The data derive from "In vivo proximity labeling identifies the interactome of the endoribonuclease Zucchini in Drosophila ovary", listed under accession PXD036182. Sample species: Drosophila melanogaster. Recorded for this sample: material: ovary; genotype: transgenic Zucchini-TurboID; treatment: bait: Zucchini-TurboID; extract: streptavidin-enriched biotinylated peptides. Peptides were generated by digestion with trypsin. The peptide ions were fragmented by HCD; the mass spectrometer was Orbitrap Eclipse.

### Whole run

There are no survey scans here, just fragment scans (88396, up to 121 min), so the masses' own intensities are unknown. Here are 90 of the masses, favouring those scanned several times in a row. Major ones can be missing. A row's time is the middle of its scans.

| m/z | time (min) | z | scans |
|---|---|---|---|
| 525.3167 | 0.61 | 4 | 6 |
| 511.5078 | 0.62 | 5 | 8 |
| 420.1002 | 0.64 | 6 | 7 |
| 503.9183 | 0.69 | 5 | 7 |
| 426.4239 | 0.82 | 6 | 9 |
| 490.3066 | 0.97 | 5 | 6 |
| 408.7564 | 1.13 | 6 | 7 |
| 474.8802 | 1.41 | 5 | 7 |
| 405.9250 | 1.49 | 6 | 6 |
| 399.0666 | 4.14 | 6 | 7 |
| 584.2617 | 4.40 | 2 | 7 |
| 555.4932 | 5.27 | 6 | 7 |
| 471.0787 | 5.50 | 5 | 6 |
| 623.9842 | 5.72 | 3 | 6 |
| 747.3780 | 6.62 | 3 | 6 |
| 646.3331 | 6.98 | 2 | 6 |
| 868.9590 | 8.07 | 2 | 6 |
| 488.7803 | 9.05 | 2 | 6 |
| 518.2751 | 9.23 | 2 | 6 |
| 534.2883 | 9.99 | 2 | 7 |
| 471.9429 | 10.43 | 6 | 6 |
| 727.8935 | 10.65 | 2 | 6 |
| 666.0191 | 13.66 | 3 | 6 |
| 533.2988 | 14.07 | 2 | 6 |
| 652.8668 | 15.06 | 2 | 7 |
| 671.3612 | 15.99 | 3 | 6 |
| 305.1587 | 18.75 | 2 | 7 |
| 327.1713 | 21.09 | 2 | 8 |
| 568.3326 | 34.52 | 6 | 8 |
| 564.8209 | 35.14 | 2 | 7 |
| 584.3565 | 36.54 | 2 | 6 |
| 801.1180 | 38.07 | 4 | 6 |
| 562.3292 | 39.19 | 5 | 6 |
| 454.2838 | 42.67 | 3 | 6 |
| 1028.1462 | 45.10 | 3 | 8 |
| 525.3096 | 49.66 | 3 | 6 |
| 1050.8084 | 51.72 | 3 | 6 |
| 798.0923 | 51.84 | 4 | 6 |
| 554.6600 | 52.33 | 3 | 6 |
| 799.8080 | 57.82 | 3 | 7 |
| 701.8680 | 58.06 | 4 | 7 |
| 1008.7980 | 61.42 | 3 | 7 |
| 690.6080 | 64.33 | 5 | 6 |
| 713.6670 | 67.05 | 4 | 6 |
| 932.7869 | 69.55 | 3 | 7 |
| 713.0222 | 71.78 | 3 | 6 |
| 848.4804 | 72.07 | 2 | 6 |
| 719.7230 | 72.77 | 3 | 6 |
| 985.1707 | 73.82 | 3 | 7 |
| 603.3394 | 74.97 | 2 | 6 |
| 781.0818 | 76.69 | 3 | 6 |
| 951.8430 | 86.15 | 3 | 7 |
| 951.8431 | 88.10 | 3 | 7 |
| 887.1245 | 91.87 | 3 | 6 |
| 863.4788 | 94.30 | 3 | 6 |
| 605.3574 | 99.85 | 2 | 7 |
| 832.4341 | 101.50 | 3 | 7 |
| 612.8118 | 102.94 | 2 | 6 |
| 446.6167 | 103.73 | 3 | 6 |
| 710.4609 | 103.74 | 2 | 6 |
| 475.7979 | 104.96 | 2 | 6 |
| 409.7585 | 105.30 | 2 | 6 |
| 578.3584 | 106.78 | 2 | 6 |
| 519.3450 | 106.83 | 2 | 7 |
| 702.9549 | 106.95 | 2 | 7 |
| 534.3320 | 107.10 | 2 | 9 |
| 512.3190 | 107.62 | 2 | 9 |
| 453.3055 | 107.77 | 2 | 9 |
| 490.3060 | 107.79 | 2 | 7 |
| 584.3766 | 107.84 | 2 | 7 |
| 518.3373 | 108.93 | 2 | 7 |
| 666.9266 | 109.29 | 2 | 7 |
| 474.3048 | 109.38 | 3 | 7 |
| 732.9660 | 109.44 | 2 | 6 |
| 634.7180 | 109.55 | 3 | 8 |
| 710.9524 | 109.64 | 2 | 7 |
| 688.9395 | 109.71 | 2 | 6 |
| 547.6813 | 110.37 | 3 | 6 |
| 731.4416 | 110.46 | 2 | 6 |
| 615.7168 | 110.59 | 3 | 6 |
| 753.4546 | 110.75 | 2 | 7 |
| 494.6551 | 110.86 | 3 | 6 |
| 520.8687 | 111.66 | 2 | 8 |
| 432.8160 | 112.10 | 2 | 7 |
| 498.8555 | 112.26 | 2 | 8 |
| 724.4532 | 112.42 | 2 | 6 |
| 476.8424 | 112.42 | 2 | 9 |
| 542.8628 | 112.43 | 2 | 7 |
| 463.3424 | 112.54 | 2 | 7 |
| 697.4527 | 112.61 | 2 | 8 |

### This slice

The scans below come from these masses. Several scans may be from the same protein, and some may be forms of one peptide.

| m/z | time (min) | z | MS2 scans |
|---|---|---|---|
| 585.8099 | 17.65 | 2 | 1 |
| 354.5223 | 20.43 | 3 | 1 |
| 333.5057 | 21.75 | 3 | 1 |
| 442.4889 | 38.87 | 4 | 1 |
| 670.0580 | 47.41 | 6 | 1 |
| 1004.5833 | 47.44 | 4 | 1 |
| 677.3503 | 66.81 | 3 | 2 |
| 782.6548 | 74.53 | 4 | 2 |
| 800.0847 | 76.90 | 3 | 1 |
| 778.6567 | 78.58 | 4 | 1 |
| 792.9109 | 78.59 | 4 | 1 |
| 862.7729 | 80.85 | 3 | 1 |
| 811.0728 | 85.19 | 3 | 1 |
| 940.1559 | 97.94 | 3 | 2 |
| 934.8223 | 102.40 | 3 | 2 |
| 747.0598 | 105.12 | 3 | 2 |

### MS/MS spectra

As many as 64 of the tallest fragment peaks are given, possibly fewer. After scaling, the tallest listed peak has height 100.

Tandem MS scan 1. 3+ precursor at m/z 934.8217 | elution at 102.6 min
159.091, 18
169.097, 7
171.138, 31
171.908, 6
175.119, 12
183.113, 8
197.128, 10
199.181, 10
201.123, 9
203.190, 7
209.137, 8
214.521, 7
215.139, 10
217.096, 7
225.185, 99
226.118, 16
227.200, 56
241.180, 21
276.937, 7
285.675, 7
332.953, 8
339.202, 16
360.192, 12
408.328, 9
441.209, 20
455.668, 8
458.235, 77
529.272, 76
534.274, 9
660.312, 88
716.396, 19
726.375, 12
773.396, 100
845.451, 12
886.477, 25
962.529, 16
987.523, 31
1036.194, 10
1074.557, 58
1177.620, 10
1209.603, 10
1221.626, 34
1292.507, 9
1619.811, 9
Best candidate: LTYPQIFVAGSFSGLFSTLIMAPGER
How sure: confident
Close rivals: -
Peak annotations:
159.091, 18 "none"
169.097, 7 "internal AP"
171.138, 31 "none"
171.908, 6 "none"
175.119, 12 "y1"
183.113, 8 "none"
197.128, 10 "b2-H2O"
199.181, 10 "none"
201.123, 9 "none"
203.190, 7 "none"
209.137, 8 "none"
214.521, 7 "none"
215.139, 10 "b2"
217.096, 7 "none"
225.185, 99 "none"
226.118, 16 "internal PQ"
227.200, 56 "none"
241.180, 21 "none"
276.937, 7 "none"
285.675, 7 "none"
332.953, 8 "none"
339.202, 16 "internal PQI"
360.192, 12 "b3-H2O"
408.328, 9 "none"
441.209, 20 "y4-NH3"
455.668, 8 "none"
458.235, 77 "y4"
529.272, 76 "y5"
534.274, 9 "none"
660.312, 88 "y6"
716.396, 19 "b6"
726.375, 12 "none"
773.396, 100 "y7"
845.451, 12 "b7-H2O"
886.477, 25 "y8"
962.529, 16 "b8"
987.523, 31 "y9"
1036.194, 10 "none"
1074.557, 58 "y10"
1177.620, 10 "b11"
1209.603, 10 "none"
1221.626, 34 "y11"
1292.507, 9 "none"
1619.811, 9 "none"

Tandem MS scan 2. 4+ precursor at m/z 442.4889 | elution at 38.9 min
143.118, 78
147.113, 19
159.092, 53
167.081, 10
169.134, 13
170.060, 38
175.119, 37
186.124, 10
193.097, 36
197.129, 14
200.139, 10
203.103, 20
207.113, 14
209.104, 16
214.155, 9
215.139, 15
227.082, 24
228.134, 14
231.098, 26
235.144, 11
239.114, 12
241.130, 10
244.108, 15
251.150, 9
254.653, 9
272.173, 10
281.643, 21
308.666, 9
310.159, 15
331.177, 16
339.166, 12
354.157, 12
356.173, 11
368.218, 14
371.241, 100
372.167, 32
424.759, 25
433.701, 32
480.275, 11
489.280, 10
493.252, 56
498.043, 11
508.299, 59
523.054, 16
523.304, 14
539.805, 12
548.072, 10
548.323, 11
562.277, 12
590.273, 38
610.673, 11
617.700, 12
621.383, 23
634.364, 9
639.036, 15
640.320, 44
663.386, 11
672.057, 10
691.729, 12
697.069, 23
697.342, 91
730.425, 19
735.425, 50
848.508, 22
Best candidate: SFHAFVTEINLHPVR
How sure: confident
Close rivals: -
Peak annotations:
143.118, 78 "none"
147.113, 19 "none"
159.092, 53 "none"
167.081, 10 "none"
169.134, 13 "none"
170.060, 38 "none"
175.119, 37 "y1"
186.124, 10 "y3 2+"
193.097, 36 "none"
197.129, 14 "none"
200.139, 10 "none"
203.103, 20 "none"
207.113, 14 "a2"
209.104, 16 "none"
214.155, 9 "none"
215.139, 15 "none"
227.082, 24 "none"
228.134, 14 "none"
231.098, 26 "none"
235.144, 11 "none"
239.114, 12 "none"
241.130, 10 "none"
244.108, 15 "none"
251.150, 9 "none"
254.653, 9 "y4 2+"
272.173, 10 "none"
281.643, 21 "none"
308.666, 9 "none"
310.159, 15 "none"
331.177, 16 "none"
339.166, 12 "none"
354.157, 12 "b3-H2O"
356.173, 11 "internal FHA"
368.218, 14 "y6 2+"
371.241, 100 "y3"
372.167, 32 "b3"
424.759, 25 "y7 2+"
433.701, 32 "none"
480.275, 11 "y8-H2O 2+"
489.280, 10 "y8 2+"
493.252, 56 "none"
498.043, 11 "none"
508.299, 59 "y4"
523.054, 16 "none"
523.304, 14 "none"
539.805, 12 "y9 2+"
548.072, 10 "none"
548.323, 11 "none"
562.277, 12 "a5"
590.273, 38 "b5"
610.673, 11 "none"
617.700, 12 "none"
621.383, 23 "y5"
634.364, 9 "none"
639.036, 15 "none"
640.320, 44 "none"
663.386, 11 "none"
672.057, 10 "none"
691.729, 12 "none"
697.069, 23 "none"
697.342, 91 "none"
730.425, 19 "none"
735.425, 50 "y6"
848.508, 22 "y7"

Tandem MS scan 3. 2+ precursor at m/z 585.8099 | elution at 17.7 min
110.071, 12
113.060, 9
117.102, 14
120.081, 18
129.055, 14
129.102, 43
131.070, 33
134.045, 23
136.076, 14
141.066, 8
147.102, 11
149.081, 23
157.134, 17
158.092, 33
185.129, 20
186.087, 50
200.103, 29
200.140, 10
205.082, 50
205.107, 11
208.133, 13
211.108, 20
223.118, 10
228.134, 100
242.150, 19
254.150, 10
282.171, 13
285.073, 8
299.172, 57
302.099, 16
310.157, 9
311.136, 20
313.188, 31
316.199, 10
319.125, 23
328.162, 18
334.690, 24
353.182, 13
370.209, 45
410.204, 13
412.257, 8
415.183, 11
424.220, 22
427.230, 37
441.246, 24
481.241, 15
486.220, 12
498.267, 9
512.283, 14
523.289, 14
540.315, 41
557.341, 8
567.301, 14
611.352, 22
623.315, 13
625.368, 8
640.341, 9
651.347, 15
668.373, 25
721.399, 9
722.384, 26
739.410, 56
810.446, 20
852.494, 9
Best candidate: VQAQLQALNAD
How sure: confident
Close rivals: -
Peak annotations:
110.071, 12 "none"
113.060, 9 "none"
117.102, 14 "none"
120.081, 18 "none"
129.055, 14 "none"
129.102, 43 "none"
131.070, 33 "none"
134.045, 23 "y1"
136.076, 14 "none"
141.066, 8 "none"
147.102, 11 "none"
149.081, 23 "none"
157.134, 17 "internal AL-CO"
158.092, 33 "internal NA-CO"
185.129, 20 "internal AL"
186.087, 50 "internal NA"
200.103, 29 "internal QA"
200.140, 10 "a2"
205.082, 50 "y2"
205.107, 11 "none"
208.133, 13 "none"
211.108, 20 "b2-NH3"
223.118, 10 "none"
228.134, 100 "b2"
242.150, 19 "internal QL"
254.150, 10 "none"
282.171, 13 "none"
285.073, 8 "none"
299.172, 57 "b3"
302.099, 16 "y3-NH3"
310.157, 9 "none"
311.136, 20 "none"
313.188, 31 "internal AQL"
316.199, 10 "none"
319.125, 23 "y3"
328.162, 18 "internal QAQ"
334.690, 24 "none"
353.182, 13 "none"
370.209, 45 "internal QLQ"
410.204, 13 "b4-NH3"
412.257, 8 "none"
415.183, 11 "y4-NH3"
424.220, 22 "none"
427.230, 37 "b4"
441.246, 24 "internal QAQL"
481.241, 15 "none"
486.220, 12 "y5-NH3"
498.267, 9 "none"
512.283, 14 "none"
523.289, 14 "b5-NH3"
540.315, 41 "b5"
557.341, 8 "none"
567.301, 14 "none"
611.352, 22 "none"
623.315, 13 "none"
625.368, 8 "none"
640.341, 9 "none"
651.347, 15 "b6-NH3"
668.373, 25 "b6"
721.399, 9 "b7-H2O"
722.384, 26 "b7-NH3"
739.410, 56 "b7"
810.446, 20 "none"
852.494, 9 "b8"

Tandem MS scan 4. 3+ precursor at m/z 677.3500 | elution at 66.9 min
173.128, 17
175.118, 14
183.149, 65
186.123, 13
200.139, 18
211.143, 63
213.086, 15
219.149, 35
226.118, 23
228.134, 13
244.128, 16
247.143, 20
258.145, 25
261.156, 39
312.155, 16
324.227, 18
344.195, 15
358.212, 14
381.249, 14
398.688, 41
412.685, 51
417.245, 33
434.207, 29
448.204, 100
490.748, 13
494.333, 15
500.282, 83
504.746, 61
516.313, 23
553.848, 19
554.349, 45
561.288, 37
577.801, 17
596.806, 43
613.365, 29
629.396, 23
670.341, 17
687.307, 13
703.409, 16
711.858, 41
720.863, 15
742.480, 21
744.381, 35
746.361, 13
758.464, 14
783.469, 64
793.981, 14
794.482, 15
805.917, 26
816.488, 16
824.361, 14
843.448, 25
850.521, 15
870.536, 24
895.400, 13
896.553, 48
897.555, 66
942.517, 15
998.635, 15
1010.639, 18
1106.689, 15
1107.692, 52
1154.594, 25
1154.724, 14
Best candidate: no confident match

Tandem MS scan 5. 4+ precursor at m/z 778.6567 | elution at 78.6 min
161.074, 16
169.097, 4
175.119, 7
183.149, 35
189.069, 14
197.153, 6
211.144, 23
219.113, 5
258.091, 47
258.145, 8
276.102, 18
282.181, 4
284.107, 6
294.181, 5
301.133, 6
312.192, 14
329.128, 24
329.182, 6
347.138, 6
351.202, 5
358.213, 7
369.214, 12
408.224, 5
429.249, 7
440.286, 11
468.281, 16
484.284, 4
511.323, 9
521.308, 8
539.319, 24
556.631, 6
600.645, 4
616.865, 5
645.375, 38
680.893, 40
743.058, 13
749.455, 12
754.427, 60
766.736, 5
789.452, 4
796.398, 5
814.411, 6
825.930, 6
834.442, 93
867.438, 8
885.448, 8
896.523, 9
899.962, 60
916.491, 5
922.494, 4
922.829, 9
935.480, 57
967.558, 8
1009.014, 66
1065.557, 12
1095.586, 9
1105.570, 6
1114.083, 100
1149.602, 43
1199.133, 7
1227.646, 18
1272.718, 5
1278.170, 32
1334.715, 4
Best candidate: GMSAPLTGVAPIFAMC[+57.0215]FAGYALGKRLQQR
How sure: confident
Close rivals: -
Peak annotations:
161.074, 16 "a2"
169.097, 4 "internal AP"
175.119, 7 "y1"
183.149, 35 "internal PL-CO"
189.069, 14 "b2"
197.153, 6 "none"
211.144, 23 "internal PL"
219.113, 5 "internal FA"
258.091, 47 "b3-H2O"
258.145, 8 "internal TGV"
276.102, 18 "b3"
282.181, 4 "internal APL"
284.107, 6 "none"
294.181, 5 "internal PLT-H2O"
301.133, 6 "none"
312.192, 14 "internal PLT"
329.128, 24 "b4-H2O"
329.182, 6 "internal TGVA"
347.138, 6 "b4"
351.202, 5 "none"
358.213, 7 "internal PIF"
369.214, 12 "internal SAPL"
408.224, 5 "none"
429.249, 7 "internal APIF"
440.286, 11 "none"
468.281, 16 "internal PLTGV"
484.284, 4 "none"
511.323, 9 "none"
521.308, 8 "none"
539.319, 24 "internal PLTGVA"
556.631, 6 "y14 3+"
600.645, 4 "none"
616.865, 5 "y10 2+"
645.375, 38 "y11 2+"
680.893, 40 "y12 2+"
743.058, 13 "y19 3+"
749.455, 12 "none"
754.427, 60 "y13 2+"
766.736, 5 "y20 3+"
789.452, 4 "none"
796.398, 5 "b9-H2O"
814.411, 6 "b9"
825.930, 6 "y14-NH3 2+"
834.442, 93 "y14 2+"
867.438, 8 "b10-H2O"
885.448, 8 "b10"
896.523, 9 "none"
899.962, 60 "y15 2+"
916.491, 5 "none"
922.494, 4 "y25 3+"
922.829, 9 "y25 3+ 13C"
935.480, 57 "y16 2+"
967.558, 8 "none"
1009.014, 66 "y17 2+"
1065.557, 12 "y18 2+"
1095.586, 9 "b12"
1105.570, 6 "y19-NH3 2+"
1114.083, 100 "y19 2+"
1149.602, 43 "y20 2+"
1199.133, 7 "y21 2+"
1227.646, 18 "y22 2+"
1272.718, 5 "y11-NH3"
1278.170, 32 "y23 2+"
1334.715, 4 "y24 2+"

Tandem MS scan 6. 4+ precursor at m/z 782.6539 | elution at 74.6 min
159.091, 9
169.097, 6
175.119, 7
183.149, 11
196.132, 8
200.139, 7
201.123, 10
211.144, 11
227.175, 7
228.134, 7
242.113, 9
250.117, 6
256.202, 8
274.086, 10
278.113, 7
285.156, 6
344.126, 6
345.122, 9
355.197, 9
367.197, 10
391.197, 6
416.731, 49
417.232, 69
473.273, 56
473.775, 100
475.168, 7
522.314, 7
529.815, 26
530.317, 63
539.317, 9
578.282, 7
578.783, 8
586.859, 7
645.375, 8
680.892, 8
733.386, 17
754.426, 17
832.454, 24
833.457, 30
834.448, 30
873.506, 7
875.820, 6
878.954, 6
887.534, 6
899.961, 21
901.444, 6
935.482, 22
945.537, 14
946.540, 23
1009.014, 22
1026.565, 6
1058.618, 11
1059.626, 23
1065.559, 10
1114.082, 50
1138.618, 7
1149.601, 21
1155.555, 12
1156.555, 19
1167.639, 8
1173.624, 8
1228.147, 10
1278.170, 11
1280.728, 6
Relative to scan 5, this peptide measures about 15.99 Da heavier. The peaks in common include that scan's y14 2+, y15 2+, y16 2+, y17 2+, y18 2+, y19 2+, y20 2+ and y23 2+. Moved by the same mass: scan 5's b10 to 901.444.
Best candidate: GM[+15.9949]SAPLTGVAPIFAMC[+57.0215]FAGYALGKRLQQR
How sure: fairly confident
Close rivals: -
Peak annotations:
159.091, 9 "none"
169.097, 6 "none"
175.119, 7 "y1"
183.149, 11 "none"
196.132, 8 "none"
200.139, 7 "none"
201.123, 10 "none"
211.144, 11 "none"
227.175, 7 "none"
228.134, 7 "internal GVA"
242.113, 9 "none"
250.117, 6 "none"
256.202, 8 "none"
274.086, 10 "b3-H2O"
278.113, 7 "none"
285.156, 6 "none"
344.126, 6 "none"
345.122, 9 "b4-H2O"
355.197, 9 "none"
367.197, 10 "none"
391.197, 6 "none"
416.731, 49 "none"
417.232, 69 "none"
473.273, 56 "none"
473.775, 100 "none"
475.168, 7 "none"
522.314, 7 "none"
529.815, 26 "none"
530.317, 63 "none"
539.317, 9 "internal PLTGVA"
578.282, 7 "none"
578.783, 8 "none"
586.859, 7 "none"
645.375, 8 "y11 2+"
680.892, 8 "y12 2+"
733.386, 17 "none"
754.426, 17 "y13 2+"
832.454, 24 "none"
833.457, 30 "none"
834.448, 30 "y14 2+"
873.506, 7 "none"
875.820, 6 "none"
878.954, 6 "none"
887.534, 6 "none"
899.961, 21 "y15 2+"
901.444, 6 "b10"
935.482, 22 "y16 2+"
945.537, 14 "none"
946.540, 23 "none"
1009.014, 22 "y17 2+"
1026.565, 6 "none"
1058.618, 11 "none"
1059.626, 23 "none"
1065.559, 10 "y18 2+"
1114.082, 50 "y19 2+"
1138.618, 7 "none"
1149.601, 21 "y20 2+"
1155.555, 12 "none"
1156.555, 19 "none"
1167.639, 8 "none"
1173.624, 8 "none"
1228.147, 10 "none"
1278.170, 11 "y23 2+"
1280.728, 6 "none"

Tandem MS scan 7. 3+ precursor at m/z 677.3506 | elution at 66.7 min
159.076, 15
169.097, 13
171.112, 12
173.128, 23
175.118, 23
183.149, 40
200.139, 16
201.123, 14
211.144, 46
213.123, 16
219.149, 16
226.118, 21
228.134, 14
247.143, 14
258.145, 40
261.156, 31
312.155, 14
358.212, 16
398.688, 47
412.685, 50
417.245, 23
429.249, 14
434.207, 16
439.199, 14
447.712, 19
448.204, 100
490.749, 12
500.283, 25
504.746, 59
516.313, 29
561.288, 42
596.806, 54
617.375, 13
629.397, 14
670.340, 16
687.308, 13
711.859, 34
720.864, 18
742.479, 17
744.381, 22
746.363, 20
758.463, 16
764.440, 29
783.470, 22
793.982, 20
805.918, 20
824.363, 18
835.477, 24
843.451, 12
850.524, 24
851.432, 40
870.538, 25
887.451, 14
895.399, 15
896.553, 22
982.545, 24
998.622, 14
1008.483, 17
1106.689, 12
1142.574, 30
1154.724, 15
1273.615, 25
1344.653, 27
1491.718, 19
Best candidate: TGVAPIFAMC[+57.0215]FAGYALGKR
How sure: confident
Close rivals: -
Peak annotations:
159.076, 15 "b2"
169.097, 13 "none"
171.112, 12 "none"
173.128, 23 "none"
175.118, 23 "y1"
183.149, 40 "none"
200.139, 16 "none"
201.123, 14 "none"
211.144, 46 "none"
213.123, 16 "none"
219.149, 16 "none"
226.118, 21 "none"
228.134, 14 "internal GVA"
247.143, 14 "none"
258.145, 40 "b3"
261.156, 31 "none"
312.155, 14 "none"
358.212, 16 "internal PIF"
398.688, 47 "none"
412.685, 50 "none"
417.245, 23 "none"
429.249, 14 "internal APIF"
434.207, 16 "none"
439.199, 14 "internal FAGY"
447.712, 19 "none"
448.204, 100 "none"
490.749, 12 "none"
500.283, 25 "none"
504.746, 59 "none"
516.313, 29 "none"
561.288, 42 "none"
596.806, 54 "none"
617.375, 13 "none"
629.397, 14 "none"
670.340, 16 "none"
687.308, 13 "none"
711.859, 34 "none"
720.864, 18 "none"
742.479, 17 "none"
744.381, 22 "none"
746.363, 20 "y13 2+"
758.463, 16 "none"
764.440, 29 "y7"
783.470, 22 "none"
793.982, 20 "none"
805.918, 20 "none"
824.363, 18 "none"
835.477, 24 "y8"
843.451, 12 "none"
850.524, 24 "none"
851.432, 40 "y15 2+"
870.538, 25 "none"
887.451, 14 "none"
895.399, 15 "none"
896.553, 22 "none"
982.545, 24 "y9"
998.622, 14 "none"
1008.483, 17 "none"
1106.689, 12 "none"
1142.574, 30 "y10"
1154.724, 15 "none"
1273.615, 25 "y11"
1344.653, 27 "y12"
1491.718, 19 "y13"

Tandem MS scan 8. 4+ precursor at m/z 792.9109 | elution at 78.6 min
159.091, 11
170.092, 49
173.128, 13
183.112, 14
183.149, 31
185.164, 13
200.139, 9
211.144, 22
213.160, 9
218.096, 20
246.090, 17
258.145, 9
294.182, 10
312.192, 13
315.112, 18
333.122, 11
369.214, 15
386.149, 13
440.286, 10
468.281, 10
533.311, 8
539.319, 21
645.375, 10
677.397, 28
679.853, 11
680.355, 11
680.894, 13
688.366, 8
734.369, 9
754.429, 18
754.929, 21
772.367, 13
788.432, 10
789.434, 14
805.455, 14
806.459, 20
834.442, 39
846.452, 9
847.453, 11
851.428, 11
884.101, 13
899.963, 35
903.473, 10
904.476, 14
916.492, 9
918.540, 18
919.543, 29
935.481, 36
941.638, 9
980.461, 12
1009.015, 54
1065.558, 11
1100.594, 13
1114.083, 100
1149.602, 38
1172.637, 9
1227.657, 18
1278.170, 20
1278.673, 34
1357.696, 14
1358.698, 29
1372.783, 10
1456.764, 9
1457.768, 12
Relative to scan 5, this peptide measures about 57.02 Da heavier. Shared peaks include that scan's y15 2+, y16 2+, y17 2+, y18 2+, y19 2+, y20 2+, y22 2+ and y23 2+. Shifted by that mass: scan 5's b2 to 246.090, b3 to 333.122.
Best candidate: [+57.0215]-GMSAPLTGVAPIFAMC[+57.0215]FAGYALGKRLQQR
How sure: leaning
Close rivals: -
Peak annotations:
159.091, 11 "none"
170.092, 49 "none"
173.128, 13 "none"
183.112, 14 "none"
183.149, 31 "internal PL-CO"
185.164, 13 "none"
200.139, 9 "none"
211.144, 22 "internal PL"
213.160, 9 "none"
218.096, 20 "a2"
246.090, 17 "b2"
258.145, 9 "internal TGV"
294.182, 10 "internal PLT-H2O"
312.192, 13 "internal PLT"
315.112, 18 "b3-H2O"
333.122, 11 "b3"
369.214, 15 "internal SAPL"
386.149, 13 "b4-H2O"
440.286, 10 "none"
468.281, 10 "internal PLTGV"
533.311, 8 "none"
539.319, 21 "internal PLTGVA"
645.375, 10 "y11 2+"
677.397, 28 "none"
679.853, 11 "none"
680.355, 11 "none"
680.894, 13 "y12 2+"
688.366, 8 "none"
734.369, 9 "none"
754.429, 18 "y13 2+"
754.929, 21 "y13 2+ 13C"
772.367, 13 "b8"
788.432, 10 "none"
789.434, 14 "none"
805.455, 14 "none"
806.459, 20 "none"
834.442, 39 "y14 2+"
846.452, 9 "none"
847.453, 11 "none"
851.428, 11 "none"
884.101, 13 "none"
899.963, 35 "y15 2+"
903.473, 10 "none"
904.476, 14 "none"
916.492, 9 "none"
918.540, 18 "none"
919.543, 29 "none"
935.481, 36 "y16 2+"
941.638, 9 "none"
980.461, 12 "none"
1009.015, 54 "y17 2+"
1065.558, 11 "y18 2+"
1100.594, 13 "none"
1114.083, 100 "y19 2+"
1149.602, 38 "y20 2+"
1172.637, 9 "none"
1227.657, 18 "y22 2+"
1278.170, 20 "y23 2+"
1278.673, 34 "y23 2+ 13C"
1357.696, 14 "none"
1358.698, 29 "none"
1372.783, 10 "none"
1456.764, 9 "none"
1457.768, 12 "none"

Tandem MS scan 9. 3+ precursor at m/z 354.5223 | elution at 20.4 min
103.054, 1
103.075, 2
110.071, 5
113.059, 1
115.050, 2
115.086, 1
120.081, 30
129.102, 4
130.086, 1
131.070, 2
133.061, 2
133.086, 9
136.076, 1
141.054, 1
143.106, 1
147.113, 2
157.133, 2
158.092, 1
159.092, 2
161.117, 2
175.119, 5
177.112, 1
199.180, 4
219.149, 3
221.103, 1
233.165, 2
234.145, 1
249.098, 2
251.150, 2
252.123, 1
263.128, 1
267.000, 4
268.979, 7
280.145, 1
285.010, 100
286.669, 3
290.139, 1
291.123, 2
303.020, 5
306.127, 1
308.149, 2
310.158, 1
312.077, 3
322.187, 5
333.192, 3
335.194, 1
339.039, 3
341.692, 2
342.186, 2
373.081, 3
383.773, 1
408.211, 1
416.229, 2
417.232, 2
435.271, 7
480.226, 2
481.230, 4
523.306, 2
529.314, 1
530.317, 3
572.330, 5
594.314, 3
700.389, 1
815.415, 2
Best candidate: FVDQHLFR
How sure: fairly confident
Close rivals: -
Peak annotations:
103.054, 1 "none"
103.075, 2 "none"
110.071, 5 "immonium H"
113.059, 1 "none"
115.050, 2 "none"
115.086, 1 "none"
120.081, 30 "immonium F"
129.102, 4 "none"
130.086, 1 "none"
131.070, 2 "none"
133.061, 2 "none"
133.086, 9 "none"
136.076, 1 "none"
141.054, 1 "none"
143.106, 1 "none"
147.113, 2 "none"
157.133, 2 "none"
158.092, 1 "y1-NH3"
159.092, 2 "none"
161.117, 2 "none"
175.119, 5 "y1"
177.112, 1 "none"
199.180, 4 "none"
219.149, 3 "a2"
221.103, 1 "none"
233.165, 2 "none"
234.145, 1 "none"
249.098, 2 "none"
251.150, 2 "none"
252.123, 1 "none"
263.128, 1 "none"
267.000, 4 "none"
268.979, 7 "none"
280.145, 1 "none"
285.010, 100 "none"
286.669, 3 "y4 2+"
290.139, 1 "none"
291.123, 2 "none"
303.020, 5 "none"
306.127, 1 "none"
308.149, 2 "none"
310.158, 1 "none"
312.077, 3 "none"
322.187, 5 "y2"
333.192, 3 "none"
335.194, 1 "none"
339.039, 3 "none"
341.692, 2 "none"
342.186, 2 "y5-NH3 2+"
373.081, 3 "none"
383.773, 1 "none"
408.211, 1 "y6 2+"
416.229, 2 "none"
417.232, 2 "none"
435.271, 7 "y3"
480.226, 2 "none"
481.230, 4 "none"
523.306, 2 "none"
529.314, 1 "none"
530.317, 3 "none"
572.330, 5 "y4"
594.314, 3 "none"
700.389, 1 "y5"
815.415, 2 "y6"

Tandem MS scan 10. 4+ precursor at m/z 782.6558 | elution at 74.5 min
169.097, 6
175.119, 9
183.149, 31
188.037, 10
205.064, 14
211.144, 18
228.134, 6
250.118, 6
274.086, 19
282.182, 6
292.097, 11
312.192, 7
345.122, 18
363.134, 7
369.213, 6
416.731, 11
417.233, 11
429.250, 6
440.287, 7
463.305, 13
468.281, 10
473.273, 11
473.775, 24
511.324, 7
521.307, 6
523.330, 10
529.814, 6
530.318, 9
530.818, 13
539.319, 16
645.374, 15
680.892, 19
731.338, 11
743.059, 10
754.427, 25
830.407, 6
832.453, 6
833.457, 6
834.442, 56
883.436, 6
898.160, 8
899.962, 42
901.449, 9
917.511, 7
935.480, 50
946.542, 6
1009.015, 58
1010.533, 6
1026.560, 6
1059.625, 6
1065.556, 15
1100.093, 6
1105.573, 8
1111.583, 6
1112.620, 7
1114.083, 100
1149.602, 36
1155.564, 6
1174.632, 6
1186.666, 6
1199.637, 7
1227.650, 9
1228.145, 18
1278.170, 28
The same precursor as scan 6 and at about the same time. Shared peaks include that scan's y14 2+, y15 2+, y16 2+, y17 2+, y18 2+, y19 2+, y20 2+ and y23 2+.
Best candidate: GM[+15.9949]SAPLTGVAPIFAMC[+57.0215]FAGYALGKRLQQR
How sure: confident
Close rivals: -
Peak annotations:
169.097, 6 "internal AP"
175.119, 9 "y1"
183.149, 31 "internal PL-CO"
188.037, 10 "none"
205.064, 14 "b2"
211.144, 18 "internal PL"
228.134, 6 "internal GVA"
250.118, 6 "none"
274.086, 19 "b3-H2O"
282.182, 6 "internal APL"
292.097, 11 "b3"
312.192, 7 "internal PLT"
345.122, 18 "b4-H2O"
363.134, 7 "b4"
369.213, 6 "internal SAPL"
416.731, 11 "none"
417.233, 11 "none"
429.250, 6 "internal APIF"
440.287, 7 "none"
463.305, 13 "none"
468.281, 10 "internal PLTGV"
473.273, 11 "none"
473.775, 24 "none"
511.324, 7 "none"
521.307, 6 "none"
523.330, 10 "none"
529.814, 6 "none"
530.318, 9 "none"
530.818, 13 "none"
539.319, 16 "internal PLTGVA"
645.374, 15 "y11 2+"
680.892, 19 "y12 2+"
731.338, 11 "b8"
743.059, 10 "y19 3+"
754.427, 25 "y13 2+"
830.407, 6 "b9"
832.453, 6 "none"
833.457, 6 "none"
834.442, 56 "y14 2+"
883.436, 6 "b10-H2O"
898.160, 8 "none"
899.962, 42 "y15 2+"
901.449, 9 "b10"
917.511, 7 "none"
935.480, 50 "y16 2+"
946.542, 6 "none"
1009.015, 58 "y17 2+"
1010.533, 6 "none"
1026.560, 6 "none"
1059.625, 6 "none"
1065.556, 15 "y18 2+"
1100.093, 6 "none"
1105.573, 8 "y19-NH3 2+"
1111.583, 6 "b12"
1112.620, 7 "none"
1114.083, 100 "y19 2+"
1149.602, 36 "y20 2+"
1155.564, 6 "none"
1174.632, 6 "none"
1186.666, 6 "none"
1199.637, 7 "none"
1227.650, 9 "y22 2+"
1228.145, 18 "y22 2+ 13C"
1278.170, 28 "y23 2+"

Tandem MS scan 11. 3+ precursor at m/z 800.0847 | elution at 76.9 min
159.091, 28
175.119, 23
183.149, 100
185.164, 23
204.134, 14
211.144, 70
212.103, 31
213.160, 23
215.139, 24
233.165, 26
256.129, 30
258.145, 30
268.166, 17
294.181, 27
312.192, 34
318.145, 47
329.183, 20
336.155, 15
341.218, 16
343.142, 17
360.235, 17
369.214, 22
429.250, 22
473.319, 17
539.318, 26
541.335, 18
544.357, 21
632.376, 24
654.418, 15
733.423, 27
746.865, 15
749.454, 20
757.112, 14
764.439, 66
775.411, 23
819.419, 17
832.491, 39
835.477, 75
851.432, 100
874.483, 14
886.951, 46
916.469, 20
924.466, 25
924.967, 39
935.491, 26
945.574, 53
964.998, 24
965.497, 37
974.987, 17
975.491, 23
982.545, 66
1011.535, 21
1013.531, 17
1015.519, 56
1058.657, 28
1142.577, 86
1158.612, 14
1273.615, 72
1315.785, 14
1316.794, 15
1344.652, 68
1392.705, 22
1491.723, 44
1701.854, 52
Compared with scan 7, this peptide measures about 368.20 Da heavier. The peaks in common include scan 7's y7, y8, y9, y10, y11, y12, y13 and y15 2+.
Best candidate: SAPLTGVAPIFAMC[+57.0215]FAGYALGKR
How sure: confident
Close rivals: -
Peak annotations:
159.091, 28 "none"
175.119, 23 "y1"
183.149, 100 "internal PL-CO"
185.164, 23 "none"
204.134, 14 "none"
211.144, 70 "internal PL"
212.103, 31 "none"
213.160, 23 "none"
215.139, 24 "internal LT"
233.165, 26 "none"
256.129, 30 "b3"
258.145, 30 "internal TGV"
268.166, 17 "internal VAP"
294.181, 27 "internal PLT-H2O"
312.192, 34 "internal PLT"
318.145, 47 "none"
329.183, 20 "internal TGVA"
336.155, 15 "none"
341.218, 16 "a4"
343.142, 17 "none"
360.235, 17 "y3"
369.214, 22 "b4"
429.250, 22 "internal APIF"
473.319, 17 "y4"
539.318, 26 "internal PLTGVA"
541.335, 18 "none"
544.357, 21 "y5"
632.376, 24 "none"
654.418, 15 "none"
733.423, 27 "none"
746.865, 15 "none"
749.454, 20 "none"
757.112, 14 "none"
764.439, 66 "y7"
775.411, 23 "none"
819.419, 17 "none"
832.491, 39 "none"
835.477, 75 "y8"
851.432, 100 "y15 2+"
874.483, 14 "none"
886.951, 46 "y16 2+"
916.469, 20 "none"
924.466, 25 "none"
924.967, 39 "none"
935.491, 26 "none"
945.574, 53 "none"
964.998, 24 "y18 2+"
965.497, 37 "y18 2+ 13C"
974.987, 17 "none"
975.491, 23 "none"
982.545, 66 "y9"
1011.535, 21 "none"
1013.531, 17 "none"
1015.519, 56 "y19 2+"
1058.657, 28 "none"
1142.577, 86 "y10"
1158.612, 14 "none"
1273.615, 72 "y11"
1315.785, 14 "none"
1316.794, 15 "none"
1344.652, 68 "y12"
1392.705, 22 "none"
1491.723, 44 "y13"
1701.854, 52 "y15"

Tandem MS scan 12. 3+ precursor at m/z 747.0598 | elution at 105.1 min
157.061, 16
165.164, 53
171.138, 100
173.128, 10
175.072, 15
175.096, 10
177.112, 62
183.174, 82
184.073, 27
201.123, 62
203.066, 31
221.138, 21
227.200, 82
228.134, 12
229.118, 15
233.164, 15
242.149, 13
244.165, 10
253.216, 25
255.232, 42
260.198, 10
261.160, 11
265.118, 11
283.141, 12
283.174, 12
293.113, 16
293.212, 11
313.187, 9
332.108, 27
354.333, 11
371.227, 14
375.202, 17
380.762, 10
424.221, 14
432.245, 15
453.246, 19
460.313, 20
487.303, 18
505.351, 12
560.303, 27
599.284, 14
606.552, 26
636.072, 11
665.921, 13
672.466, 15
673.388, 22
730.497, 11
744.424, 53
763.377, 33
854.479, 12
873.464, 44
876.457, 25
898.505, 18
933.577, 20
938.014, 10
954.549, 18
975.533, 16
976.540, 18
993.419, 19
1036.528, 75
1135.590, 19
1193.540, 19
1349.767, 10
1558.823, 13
Best candidate: DLPANGLYFLVYEALQDVAK
How sure: fairly confident
Close rivals: -
Peak annotations:
157.061, 16 "none"
165.164, 53 "none"
171.138, 100 "none"
173.128, 10 "none"
175.072, 15 "none"
175.096, 10 "none"
177.112, 62 "none"
183.174, 82 "none"
184.073, 27 "none"
201.123, 62 "a2"
203.066, 31 "none"
221.138, 21 "none"
227.200, 82 "none"
228.134, 12 "none"
229.118, 15 "b2"
233.164, 15 "none"
242.149, 13 "none"
244.165, 10 "none"
253.216, 25 "none"
255.232, 42 "none"
260.198, 10 "none"
261.160, 11 "none"
265.118, 11 "none"
283.141, 12 "internal PAN"
283.174, 12 "none"
293.113, 16 "none"
293.212, 11 "none"
313.187, 9 "internal ALQ"
332.108, 27 "none"
354.333, 11 "none"
371.227, 14 "none"
375.202, 17 "none"
380.762, 10 "none"
424.221, 14 "internal LYF"
432.245, 15 "y4"
453.246, 19 "internal PANGL"
460.313, 20 "none"
487.303, 18 "none"
505.351, 12 "none"
560.303, 27 "y5"
599.284, 14 "none"
606.552, 26 "none"
636.072, 11 "none"
665.921, 13 "none"
672.466, 15 "none"
673.388, 22 "y6"
730.497, 11 "none"
744.424, 53 "y7"
763.377, 33 "none"
854.479, 12 "none"
873.464, 44 "y8"
876.457, 25 "none"
898.505, 18 "none"
933.577, 20 "none"
938.014, 10 "none"
954.549, 18 "none"
975.533, 16 "none"
976.540, 18 "none"
993.419, 19 "none"
1036.528, 75 "y9"
1135.590, 19 "y10"
1193.540, 19 "none"
1349.767, 10 "none"
1558.823, 13 "y13"

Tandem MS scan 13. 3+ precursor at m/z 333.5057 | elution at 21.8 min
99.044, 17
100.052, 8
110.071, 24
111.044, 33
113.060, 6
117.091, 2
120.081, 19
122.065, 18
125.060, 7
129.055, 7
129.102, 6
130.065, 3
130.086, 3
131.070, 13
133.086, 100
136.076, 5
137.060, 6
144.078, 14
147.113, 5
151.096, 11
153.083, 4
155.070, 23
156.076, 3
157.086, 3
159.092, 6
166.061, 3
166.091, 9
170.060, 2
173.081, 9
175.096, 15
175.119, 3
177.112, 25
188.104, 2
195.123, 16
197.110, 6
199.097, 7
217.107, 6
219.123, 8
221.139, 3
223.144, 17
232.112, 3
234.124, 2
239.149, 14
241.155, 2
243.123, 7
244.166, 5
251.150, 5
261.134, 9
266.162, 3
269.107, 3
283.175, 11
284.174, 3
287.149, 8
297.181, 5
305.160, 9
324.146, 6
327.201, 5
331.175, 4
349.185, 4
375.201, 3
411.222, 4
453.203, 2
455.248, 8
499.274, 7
Best candidate: none found

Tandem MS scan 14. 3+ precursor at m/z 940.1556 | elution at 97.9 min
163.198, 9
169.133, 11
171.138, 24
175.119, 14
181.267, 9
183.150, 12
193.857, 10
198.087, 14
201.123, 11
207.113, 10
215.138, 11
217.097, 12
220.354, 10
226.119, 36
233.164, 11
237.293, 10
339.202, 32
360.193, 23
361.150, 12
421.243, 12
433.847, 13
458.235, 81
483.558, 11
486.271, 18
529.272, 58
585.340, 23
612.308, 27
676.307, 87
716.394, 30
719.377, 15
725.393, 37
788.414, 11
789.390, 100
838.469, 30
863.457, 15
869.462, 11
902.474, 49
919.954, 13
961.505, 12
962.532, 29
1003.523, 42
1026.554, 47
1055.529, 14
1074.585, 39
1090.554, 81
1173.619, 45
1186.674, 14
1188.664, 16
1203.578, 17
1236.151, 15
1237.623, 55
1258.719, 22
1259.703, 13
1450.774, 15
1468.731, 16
Relative to scan 1, this peptide measures about 16.00 Da heavier. The peaks in common include scan 1's b2, b6, b8, y1, y4 and y5. Moved by the same mass: scan 1's y6 to 676.307, y7 to 789.390, y8 to 902.474, y9 to 1003.523, y10 to 1090.554.
Best candidate: LTYPQIFVAGSFSGLFSTLIM[+15.9949]APGER
How sure: confident
Close rivals: -
Peak annotations:
163.198, 9 "none"
169.133, 11 "none"
171.138, 24 "none"
175.119, 14 "y1"
181.267, 9 "none"
183.150, 12 "none"
193.857, 10 "none"
198.087, 14 "none"
201.123, 11 "none"
207.113, 10 "none"
215.138, 11 "b2"
217.097, 12 "none"
220.354, 10 "none"
226.119, 36 "internal PQ"
233.164, 11 "none"
237.293, 10 "none"
339.202, 32 "internal PQI"
360.193, 23 "b3-H2O"
361.150, 12 "none"
421.243, 12 "none"
433.847, 13 "none"
458.235, 81 "y4"
483.558, 11 "none"
486.271, 18 "internal PQIF"
529.272, 58 "y5"
585.340, 23 "internal PQIFV"
612.308, 27 "y6-CH4SO"
676.307, 87 "y6"
716.394, 30 "b6"
719.377, 15 "none"
725.393, 37 "y7-CH4SO"
788.414, 11 "none"
789.390, 100 "y7"
838.469, 30 "none"
863.457, 15 "b7"
869.462, 11 "none"
902.474, 49 "y8"
919.954, 13 "y18-H2O 2+"
961.505, 12 "none"
962.532, 29 "b8"
1003.523, 42 "y9"
1026.554, 47 "y10-CH4SO"
1055.529, 14 "none"
1074.585, 39 "none"
1090.554, 81 "y10"
1173.619, 45 "y11-CH4SO"
1186.674, 14 "none"
1188.664, 16 "none"
1203.578, 17 "none"
1236.151, 15 "none"
1237.623, 55 "y11"
1258.719, 22 "none"
1259.703, 13 "none"
1450.774, 15 "none"
1468.731, 16 "b14"

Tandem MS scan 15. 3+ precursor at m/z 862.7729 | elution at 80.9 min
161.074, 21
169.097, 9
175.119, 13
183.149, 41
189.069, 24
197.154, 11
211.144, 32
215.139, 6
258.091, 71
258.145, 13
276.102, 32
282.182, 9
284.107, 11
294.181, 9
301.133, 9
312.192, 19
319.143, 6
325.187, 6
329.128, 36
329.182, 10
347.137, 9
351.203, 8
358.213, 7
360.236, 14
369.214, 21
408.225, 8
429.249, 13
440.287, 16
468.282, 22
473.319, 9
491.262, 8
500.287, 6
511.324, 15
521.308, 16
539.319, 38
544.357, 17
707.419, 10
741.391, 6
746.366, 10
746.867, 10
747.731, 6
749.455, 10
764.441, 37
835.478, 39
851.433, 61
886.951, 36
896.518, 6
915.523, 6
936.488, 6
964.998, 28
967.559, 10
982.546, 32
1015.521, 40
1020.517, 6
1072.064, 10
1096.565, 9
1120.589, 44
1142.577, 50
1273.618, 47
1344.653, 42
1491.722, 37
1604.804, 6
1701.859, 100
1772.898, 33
Relative to scan 11, this peptide measures about 188.06 Da heavier. The peaks in common include scan 11's y11, y12, y13, y15, y15 2+, y16 2+, y18 2+ and y19 2+.
Best candidate: GMSAPLTGVAPIFAMC[+57.0215]FAGYALGKR
How sure: confident
Close rivals: -
Peak annotations:
161.074, 21 "a2"
169.097, 9 "internal AP"
175.119, 13 "y1"
183.149, 41 "internal PL-CO"
189.069, 24 "b2"
197.154, 11 "none"
211.144, 32 "internal PL"
215.139, 6 "internal LT"
258.091, 71 "b3-H2O"
258.145, 13 "internal TGV"
276.102, 32 "b3"
282.182, 9 "internal APL"
284.107, 11 "none"
294.181, 9 "internal PLT-H2O"
301.133, 9 "none"
312.192, 19 "internal PLT"
319.143, 6 "a4"
325.187, 6 "internal GVAP"
329.128, 36 "b4-H2O"
329.182, 10 "internal TGVA"
347.137, 9 "b4"
351.203, 8 "none"
358.213, 7 "internal PIF"
360.236, 14 "y3"
369.214, 21 "internal SAPL"
408.225, 8 "none"
429.249, 13 "internal APIF"
440.287, 16 "none"
468.282, 22 "internal PLTGV"
473.319, 9 "y4"
491.262, 8 "none"
500.287, 6 "none"
511.324, 15 "none"
521.308, 16 "none"
539.319, 38 "internal PLTGVA"
544.357, 17 "y5"
707.419, 10 "y6"
741.391, 6 "none"
746.366, 10 "y13 2+"
746.867, 10 "y13 2+ 13C"
747.731, 6 "none"
749.455, 10 "none"
764.441, 37 "y7"
835.478, 39 "y8"
851.433, 61 "y15 2+"
886.951, 36 "y16 2+"
896.518, 6 "none"
915.523, 6 "none"
936.488, 6 "y17 2+"
964.998, 28 "y18 2+"
967.559, 10 "none"
982.546, 32 "y9"
1015.521, 40 "y19 2+"
1020.517, 6 "none"
1072.064, 10 "y20 2+"
1096.565, 9 "none"
1120.589, 44 "y21 2+"
1142.577, 50 "y10"
1273.618, 47 "y11"
1344.653, 42 "y12"
1491.722, 37 "y13"
1604.804, 6 "y14"
1701.859, 100 "y15"
1772.898, 33 "y16"

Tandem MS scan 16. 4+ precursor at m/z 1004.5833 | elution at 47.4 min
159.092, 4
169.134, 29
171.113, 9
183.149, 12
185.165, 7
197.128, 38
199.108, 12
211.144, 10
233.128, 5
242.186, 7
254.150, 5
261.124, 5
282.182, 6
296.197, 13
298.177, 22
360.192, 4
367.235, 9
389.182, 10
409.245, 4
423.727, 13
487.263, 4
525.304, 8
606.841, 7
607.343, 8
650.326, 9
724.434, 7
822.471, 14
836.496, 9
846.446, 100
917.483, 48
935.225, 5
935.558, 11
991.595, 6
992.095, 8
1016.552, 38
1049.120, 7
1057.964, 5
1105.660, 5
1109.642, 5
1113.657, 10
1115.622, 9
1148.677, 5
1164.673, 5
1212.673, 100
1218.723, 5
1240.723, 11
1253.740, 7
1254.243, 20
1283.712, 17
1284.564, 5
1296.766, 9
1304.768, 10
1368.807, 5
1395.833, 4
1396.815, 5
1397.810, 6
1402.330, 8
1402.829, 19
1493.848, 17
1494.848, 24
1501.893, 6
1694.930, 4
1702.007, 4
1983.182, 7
Best candidate: VPTPLSLNPVYVKVYKPGKKIEAPLAPVVAPVYSQPR
How sure: fairly confident
Close rivals: -
Peak annotations:
159.092, 4 "none"
169.134, 29 "a2"
171.113, 9 "internal VA"
183.149, 12 "internal PL-CO"
185.165, 7 "none"
197.128, 38 "b2"
199.108, 12 "internal PT"
211.144, 10 "internal PL"
233.128, 5 "none"
242.186, 7 "internal KI"
254.150, 5 "none"
261.124, 5 "none"
282.182, 6 "internal APL"
296.197, 13 "internal PVV"
298.177, 22 "b3"
360.192, 4 "internal PVY"
367.235, 9 "internal APVV"
389.182, 10 "none"
409.245, 4 "internal PTPL"
423.727, 13 "y7 2+"
487.263, 4 "y4"
525.304, 8 "internal PLSLN"
606.841, 7 "y11 2+"
607.343, 8 "y11 2+ 13C"
650.326, 9 "y5"
724.434, 7 "none"
822.471, 14 "b8"
836.496, 9 "none"
846.446, 100 "y7"
917.483, 48 "y8"
935.225, 5 "b26 3+"
935.558, 11 "b26 3+ 13C"
991.595, 6 "none"
992.095, 8 "none"
1016.552, 38 "y9"
1049.120, 7 "none"
1057.964, 5 "none"
1105.660, 5 "none"
1109.642, 5 "none"
1113.657, 10 "none"
1115.622, 9 "y10"
1148.677, 5 "none"
1164.673, 5 "y22-NH3 2+"
1212.673, 100 "y11"
1218.723, 5 "none"
1240.723, 11 "none"
1253.740, 7 "none"
1254.243, 20 "none"
1283.712, 17 "y12"
1284.564, 5 "none"
1296.766, 9 "none"
1304.768, 10 "none"
1368.807, 5 "none"
1395.833, 4 "none"
1396.815, 5 "none"
1397.810, 6 "none"
1402.330, 8 "b26 2+"
1402.829, 19 "b26 2+ 13C"
1493.848, 17 "y14"
1494.848, 24 "y14 13C"
1501.893, 6 "none"
1694.930, 4 "none"
1702.007, 4 "none"
1983.182, 7 "none"

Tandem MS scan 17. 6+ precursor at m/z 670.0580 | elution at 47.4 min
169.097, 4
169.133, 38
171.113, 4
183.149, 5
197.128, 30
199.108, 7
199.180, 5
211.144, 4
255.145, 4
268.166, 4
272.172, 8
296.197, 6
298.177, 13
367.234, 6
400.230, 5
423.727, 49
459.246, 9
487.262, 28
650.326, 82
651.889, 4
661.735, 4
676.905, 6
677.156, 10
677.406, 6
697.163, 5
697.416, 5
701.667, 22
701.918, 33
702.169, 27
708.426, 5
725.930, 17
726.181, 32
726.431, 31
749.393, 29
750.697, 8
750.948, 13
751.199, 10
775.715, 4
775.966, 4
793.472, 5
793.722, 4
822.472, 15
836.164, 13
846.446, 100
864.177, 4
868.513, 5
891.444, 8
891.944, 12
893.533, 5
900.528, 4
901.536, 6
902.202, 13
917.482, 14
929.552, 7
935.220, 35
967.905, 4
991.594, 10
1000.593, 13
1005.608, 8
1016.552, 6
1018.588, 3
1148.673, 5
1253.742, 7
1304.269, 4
The same neutral mass as scan 16, in a different charge state and at about the same time. Recurring here: that scan's b8, b26 3+, y4, y5, y7, y7 2+, y8 and y9.
Best candidate: VPTPLSLNPVYVKVYKPGKKIEAPLAPVVAPVYSQPR
How sure: fairly confident
Close rivals: -
Peak annotations:
169.097, 4 "internal AP"
169.133, 38 "a2"
171.113, 4 "internal VA"
183.149, 5 "internal PL-CO"
197.128, 30 "b2"
199.108, 7 "internal PT"
199.180, 5 "none"
211.144, 4 "internal PL"
255.145, 4 "y2-NH3"
268.166, 4 "internal APV"
272.172, 8 "y2"
296.197, 6 "internal PVV"
298.177, 13 "b3"
367.234, 6 "internal APVV"
400.230, 5 "y3"
423.727, 49 "y7 2+"
459.246, 9 "y8 2+"
487.262, 28 "y4"
650.326, 82 "y5"
651.889, 4 "none"
661.735, 4 "none"
676.905, 6 "none"
677.156, 10 "none"
677.406, 6 "none"
697.163, 5 "none"
697.416, 5 "none"
701.667, 22 "none"
701.918, 33 "none"
702.169, 27 "none"
708.426, 5 "b7"
725.930, 17 "none"
726.181, 32 "none"
726.431, 31 "none"
749.393, 29 "y6"
750.697, 8 "none"
750.948, 13 "none"
751.199, 10 "none"
775.715, 4 "none"
775.966, 4 "none"
793.472, 5 "none"
793.722, 4 "none"
822.472, 15 "b8"
836.164, 13 "none"
846.446, 100 "y7"
864.177, 4 "none"
868.513, 5 "none"
891.444, 8 "none"
891.944, 12 "none"
893.533, 5 "none"
900.528, 4 "none"
901.536, 6 "none"
902.202, 13 "none"
917.482, 14 "y8"
929.552, 7 "none"
935.220, 35 "b26 3+"
967.905, 4 "none"
991.594, 10 "none"
1000.593, 13 "b28 3+"
1005.608, 8 "none"
1016.552, 6 "y9"
1018.588, 3 "b10"
1148.673, 5 "none"
1253.742, 7 "none"
1304.269, 4 "none"

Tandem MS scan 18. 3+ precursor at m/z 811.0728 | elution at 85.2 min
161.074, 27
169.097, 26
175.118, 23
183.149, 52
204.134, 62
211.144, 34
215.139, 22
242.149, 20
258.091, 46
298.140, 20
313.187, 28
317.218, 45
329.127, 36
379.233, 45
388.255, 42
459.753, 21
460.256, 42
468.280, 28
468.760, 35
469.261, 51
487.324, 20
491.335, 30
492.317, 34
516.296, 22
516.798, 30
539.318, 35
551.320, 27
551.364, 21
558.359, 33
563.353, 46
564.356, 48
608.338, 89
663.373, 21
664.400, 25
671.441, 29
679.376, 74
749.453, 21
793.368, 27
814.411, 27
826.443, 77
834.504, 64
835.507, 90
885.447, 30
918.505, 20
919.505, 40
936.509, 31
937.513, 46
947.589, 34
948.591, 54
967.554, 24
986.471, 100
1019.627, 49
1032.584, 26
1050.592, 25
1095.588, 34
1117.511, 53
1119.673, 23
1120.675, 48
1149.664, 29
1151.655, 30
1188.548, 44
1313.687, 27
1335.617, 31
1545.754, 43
Best candidate: GMSAPLTGVAPIFAMC[+57.0215]FAGYALGK at M+1
How sure: confident
Close rivals: -
Peak annotations:
161.074, 27 "a2"
169.097, 26 "none"
175.118, 23 "none"
183.149, 52 "none"
204.134, 62 "y2"
211.144, 34 "none"
215.139, 22 "none"
242.149, 20 "internal ALG"
258.091, 46 "b3-H2O"
298.140, 20 "none"
313.187, 28 "none"
317.218, 45 "y3"
329.127, 36 "b4-H2O"
379.233, 45 "none"
388.255, 42 "y4"
459.753, 21 "none"
460.256, 42 "none"
468.280, 28 "internal PLTGV"
468.760, 35 "none"
469.261, 51 "none"
487.324, 20 "none"
491.335, 30 "none"
492.317, 34 "none"
516.296, 22 "none"
516.798, 30 "none"
539.318, 35 "internal PLTGVA"
551.320, 27 "y5"
551.364, 21 "none"
558.359, 33 "none"
563.353, 46 "none"
564.356, 48 "none"
608.338, 89 "y6"
663.373, 21 "none"
664.400, 25 "none"
671.441, 29 "none"
679.376, 74 "y7"
749.453, 21 "none"
793.368, 27 "none"
814.411, 27 "b9"
826.443, 77 "y8"
834.504, 64 "none"
835.507, 90 "none"
885.447, 30 "b10"
918.505, 20 "none"
919.505, 40 "none"
936.509, 31 "none"
937.513, 46 "none"
947.589, 34 "none"
948.591, 54 "none"
967.554, 24 "none"
986.471, 100 "y9"
1019.627, 49 "none"
1032.584, 26 "none"
1050.592, 25 "none"
1095.588, 34 "b12"
1117.511, 53 "y10"
1119.673, 23 "none"
1120.675, 48 "none"
1149.664, 29 "none"
1151.655, 30 "none"
1188.548, 44 "y11"
1313.687, 27 "b14"
1335.617, 31 "y12"
1545.754, 43 "y14"

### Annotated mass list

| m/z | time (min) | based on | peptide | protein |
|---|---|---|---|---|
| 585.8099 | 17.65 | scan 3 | VQAQLQALNAD | Cp36 |
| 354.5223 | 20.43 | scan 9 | FVDQHLFR | Cp36 |
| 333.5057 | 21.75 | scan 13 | unassigned | - |
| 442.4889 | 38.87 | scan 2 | SFHAFVTEINLHPVR | LD35289p (Q9VTB0) |
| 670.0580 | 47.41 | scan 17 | VPTPLSLNPVYVKVYKPGKKIEAPLAPVVAPVYSQPR | Cp36 |
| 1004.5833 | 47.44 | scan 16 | VPTPLSLNPVYVKVYKPGKKIEAPLAPVVAPVYSQPR | Cp36 |
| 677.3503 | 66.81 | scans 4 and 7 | TGVAPIFAMC[+57.0215]FAGYALGKR | colt |
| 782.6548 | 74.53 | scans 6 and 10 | GM[+15.9949]SAPLTGVAPIFAMC[+57.0215]FAGYALGKRLQQR | colt |
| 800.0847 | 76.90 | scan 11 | SAPLTGVAPIFAMC[+57.0215]FAGYALGKR | colt |
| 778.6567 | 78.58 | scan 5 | GMSAPLTGVAPIFAMC[+57.0215]FAGYALGKRLQQR | colt |
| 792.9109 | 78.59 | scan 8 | [+57.0215]-GMSAPLTGVAPIFAMC[+57.0215]FAGYALGKRLQQR (uncertain) | colt, if the peptide is right |
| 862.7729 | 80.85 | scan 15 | GMSAPLTGVAPIFAMC[+57.0215]FAGYALGKR | colt |
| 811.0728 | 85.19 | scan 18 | GMSAPLTGVAPIFAMC[+57.0215]FAGYALGK at M+1 | colt |
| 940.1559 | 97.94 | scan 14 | LTYPQIFVAGSFSGLFSTLIM[+15.9949]APGER | colt |
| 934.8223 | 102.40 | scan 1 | LTYPQIFVAGSFSGLFSTLIMAPGER | colt |
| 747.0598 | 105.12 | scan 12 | DLPANGLYFLVYEALQDVAK | colt |

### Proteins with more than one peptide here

- Scans 1, 5, 6, 7, 10, 11, 12, 14, 15 and 18: 7 peptides of Congested-like trachea protein (colt, Q9VQG4). These scans cover residues 79-107, 113-138 and 185-204 of its 306 residues. Scan 8 may belong here too.
- Scans 3, 9, 16 and 17: 3 peptides of Chorion protein S36 (Cp36, P07182). These scans cover residues 82-92, 129-136 and 201-237 of its 284 residues.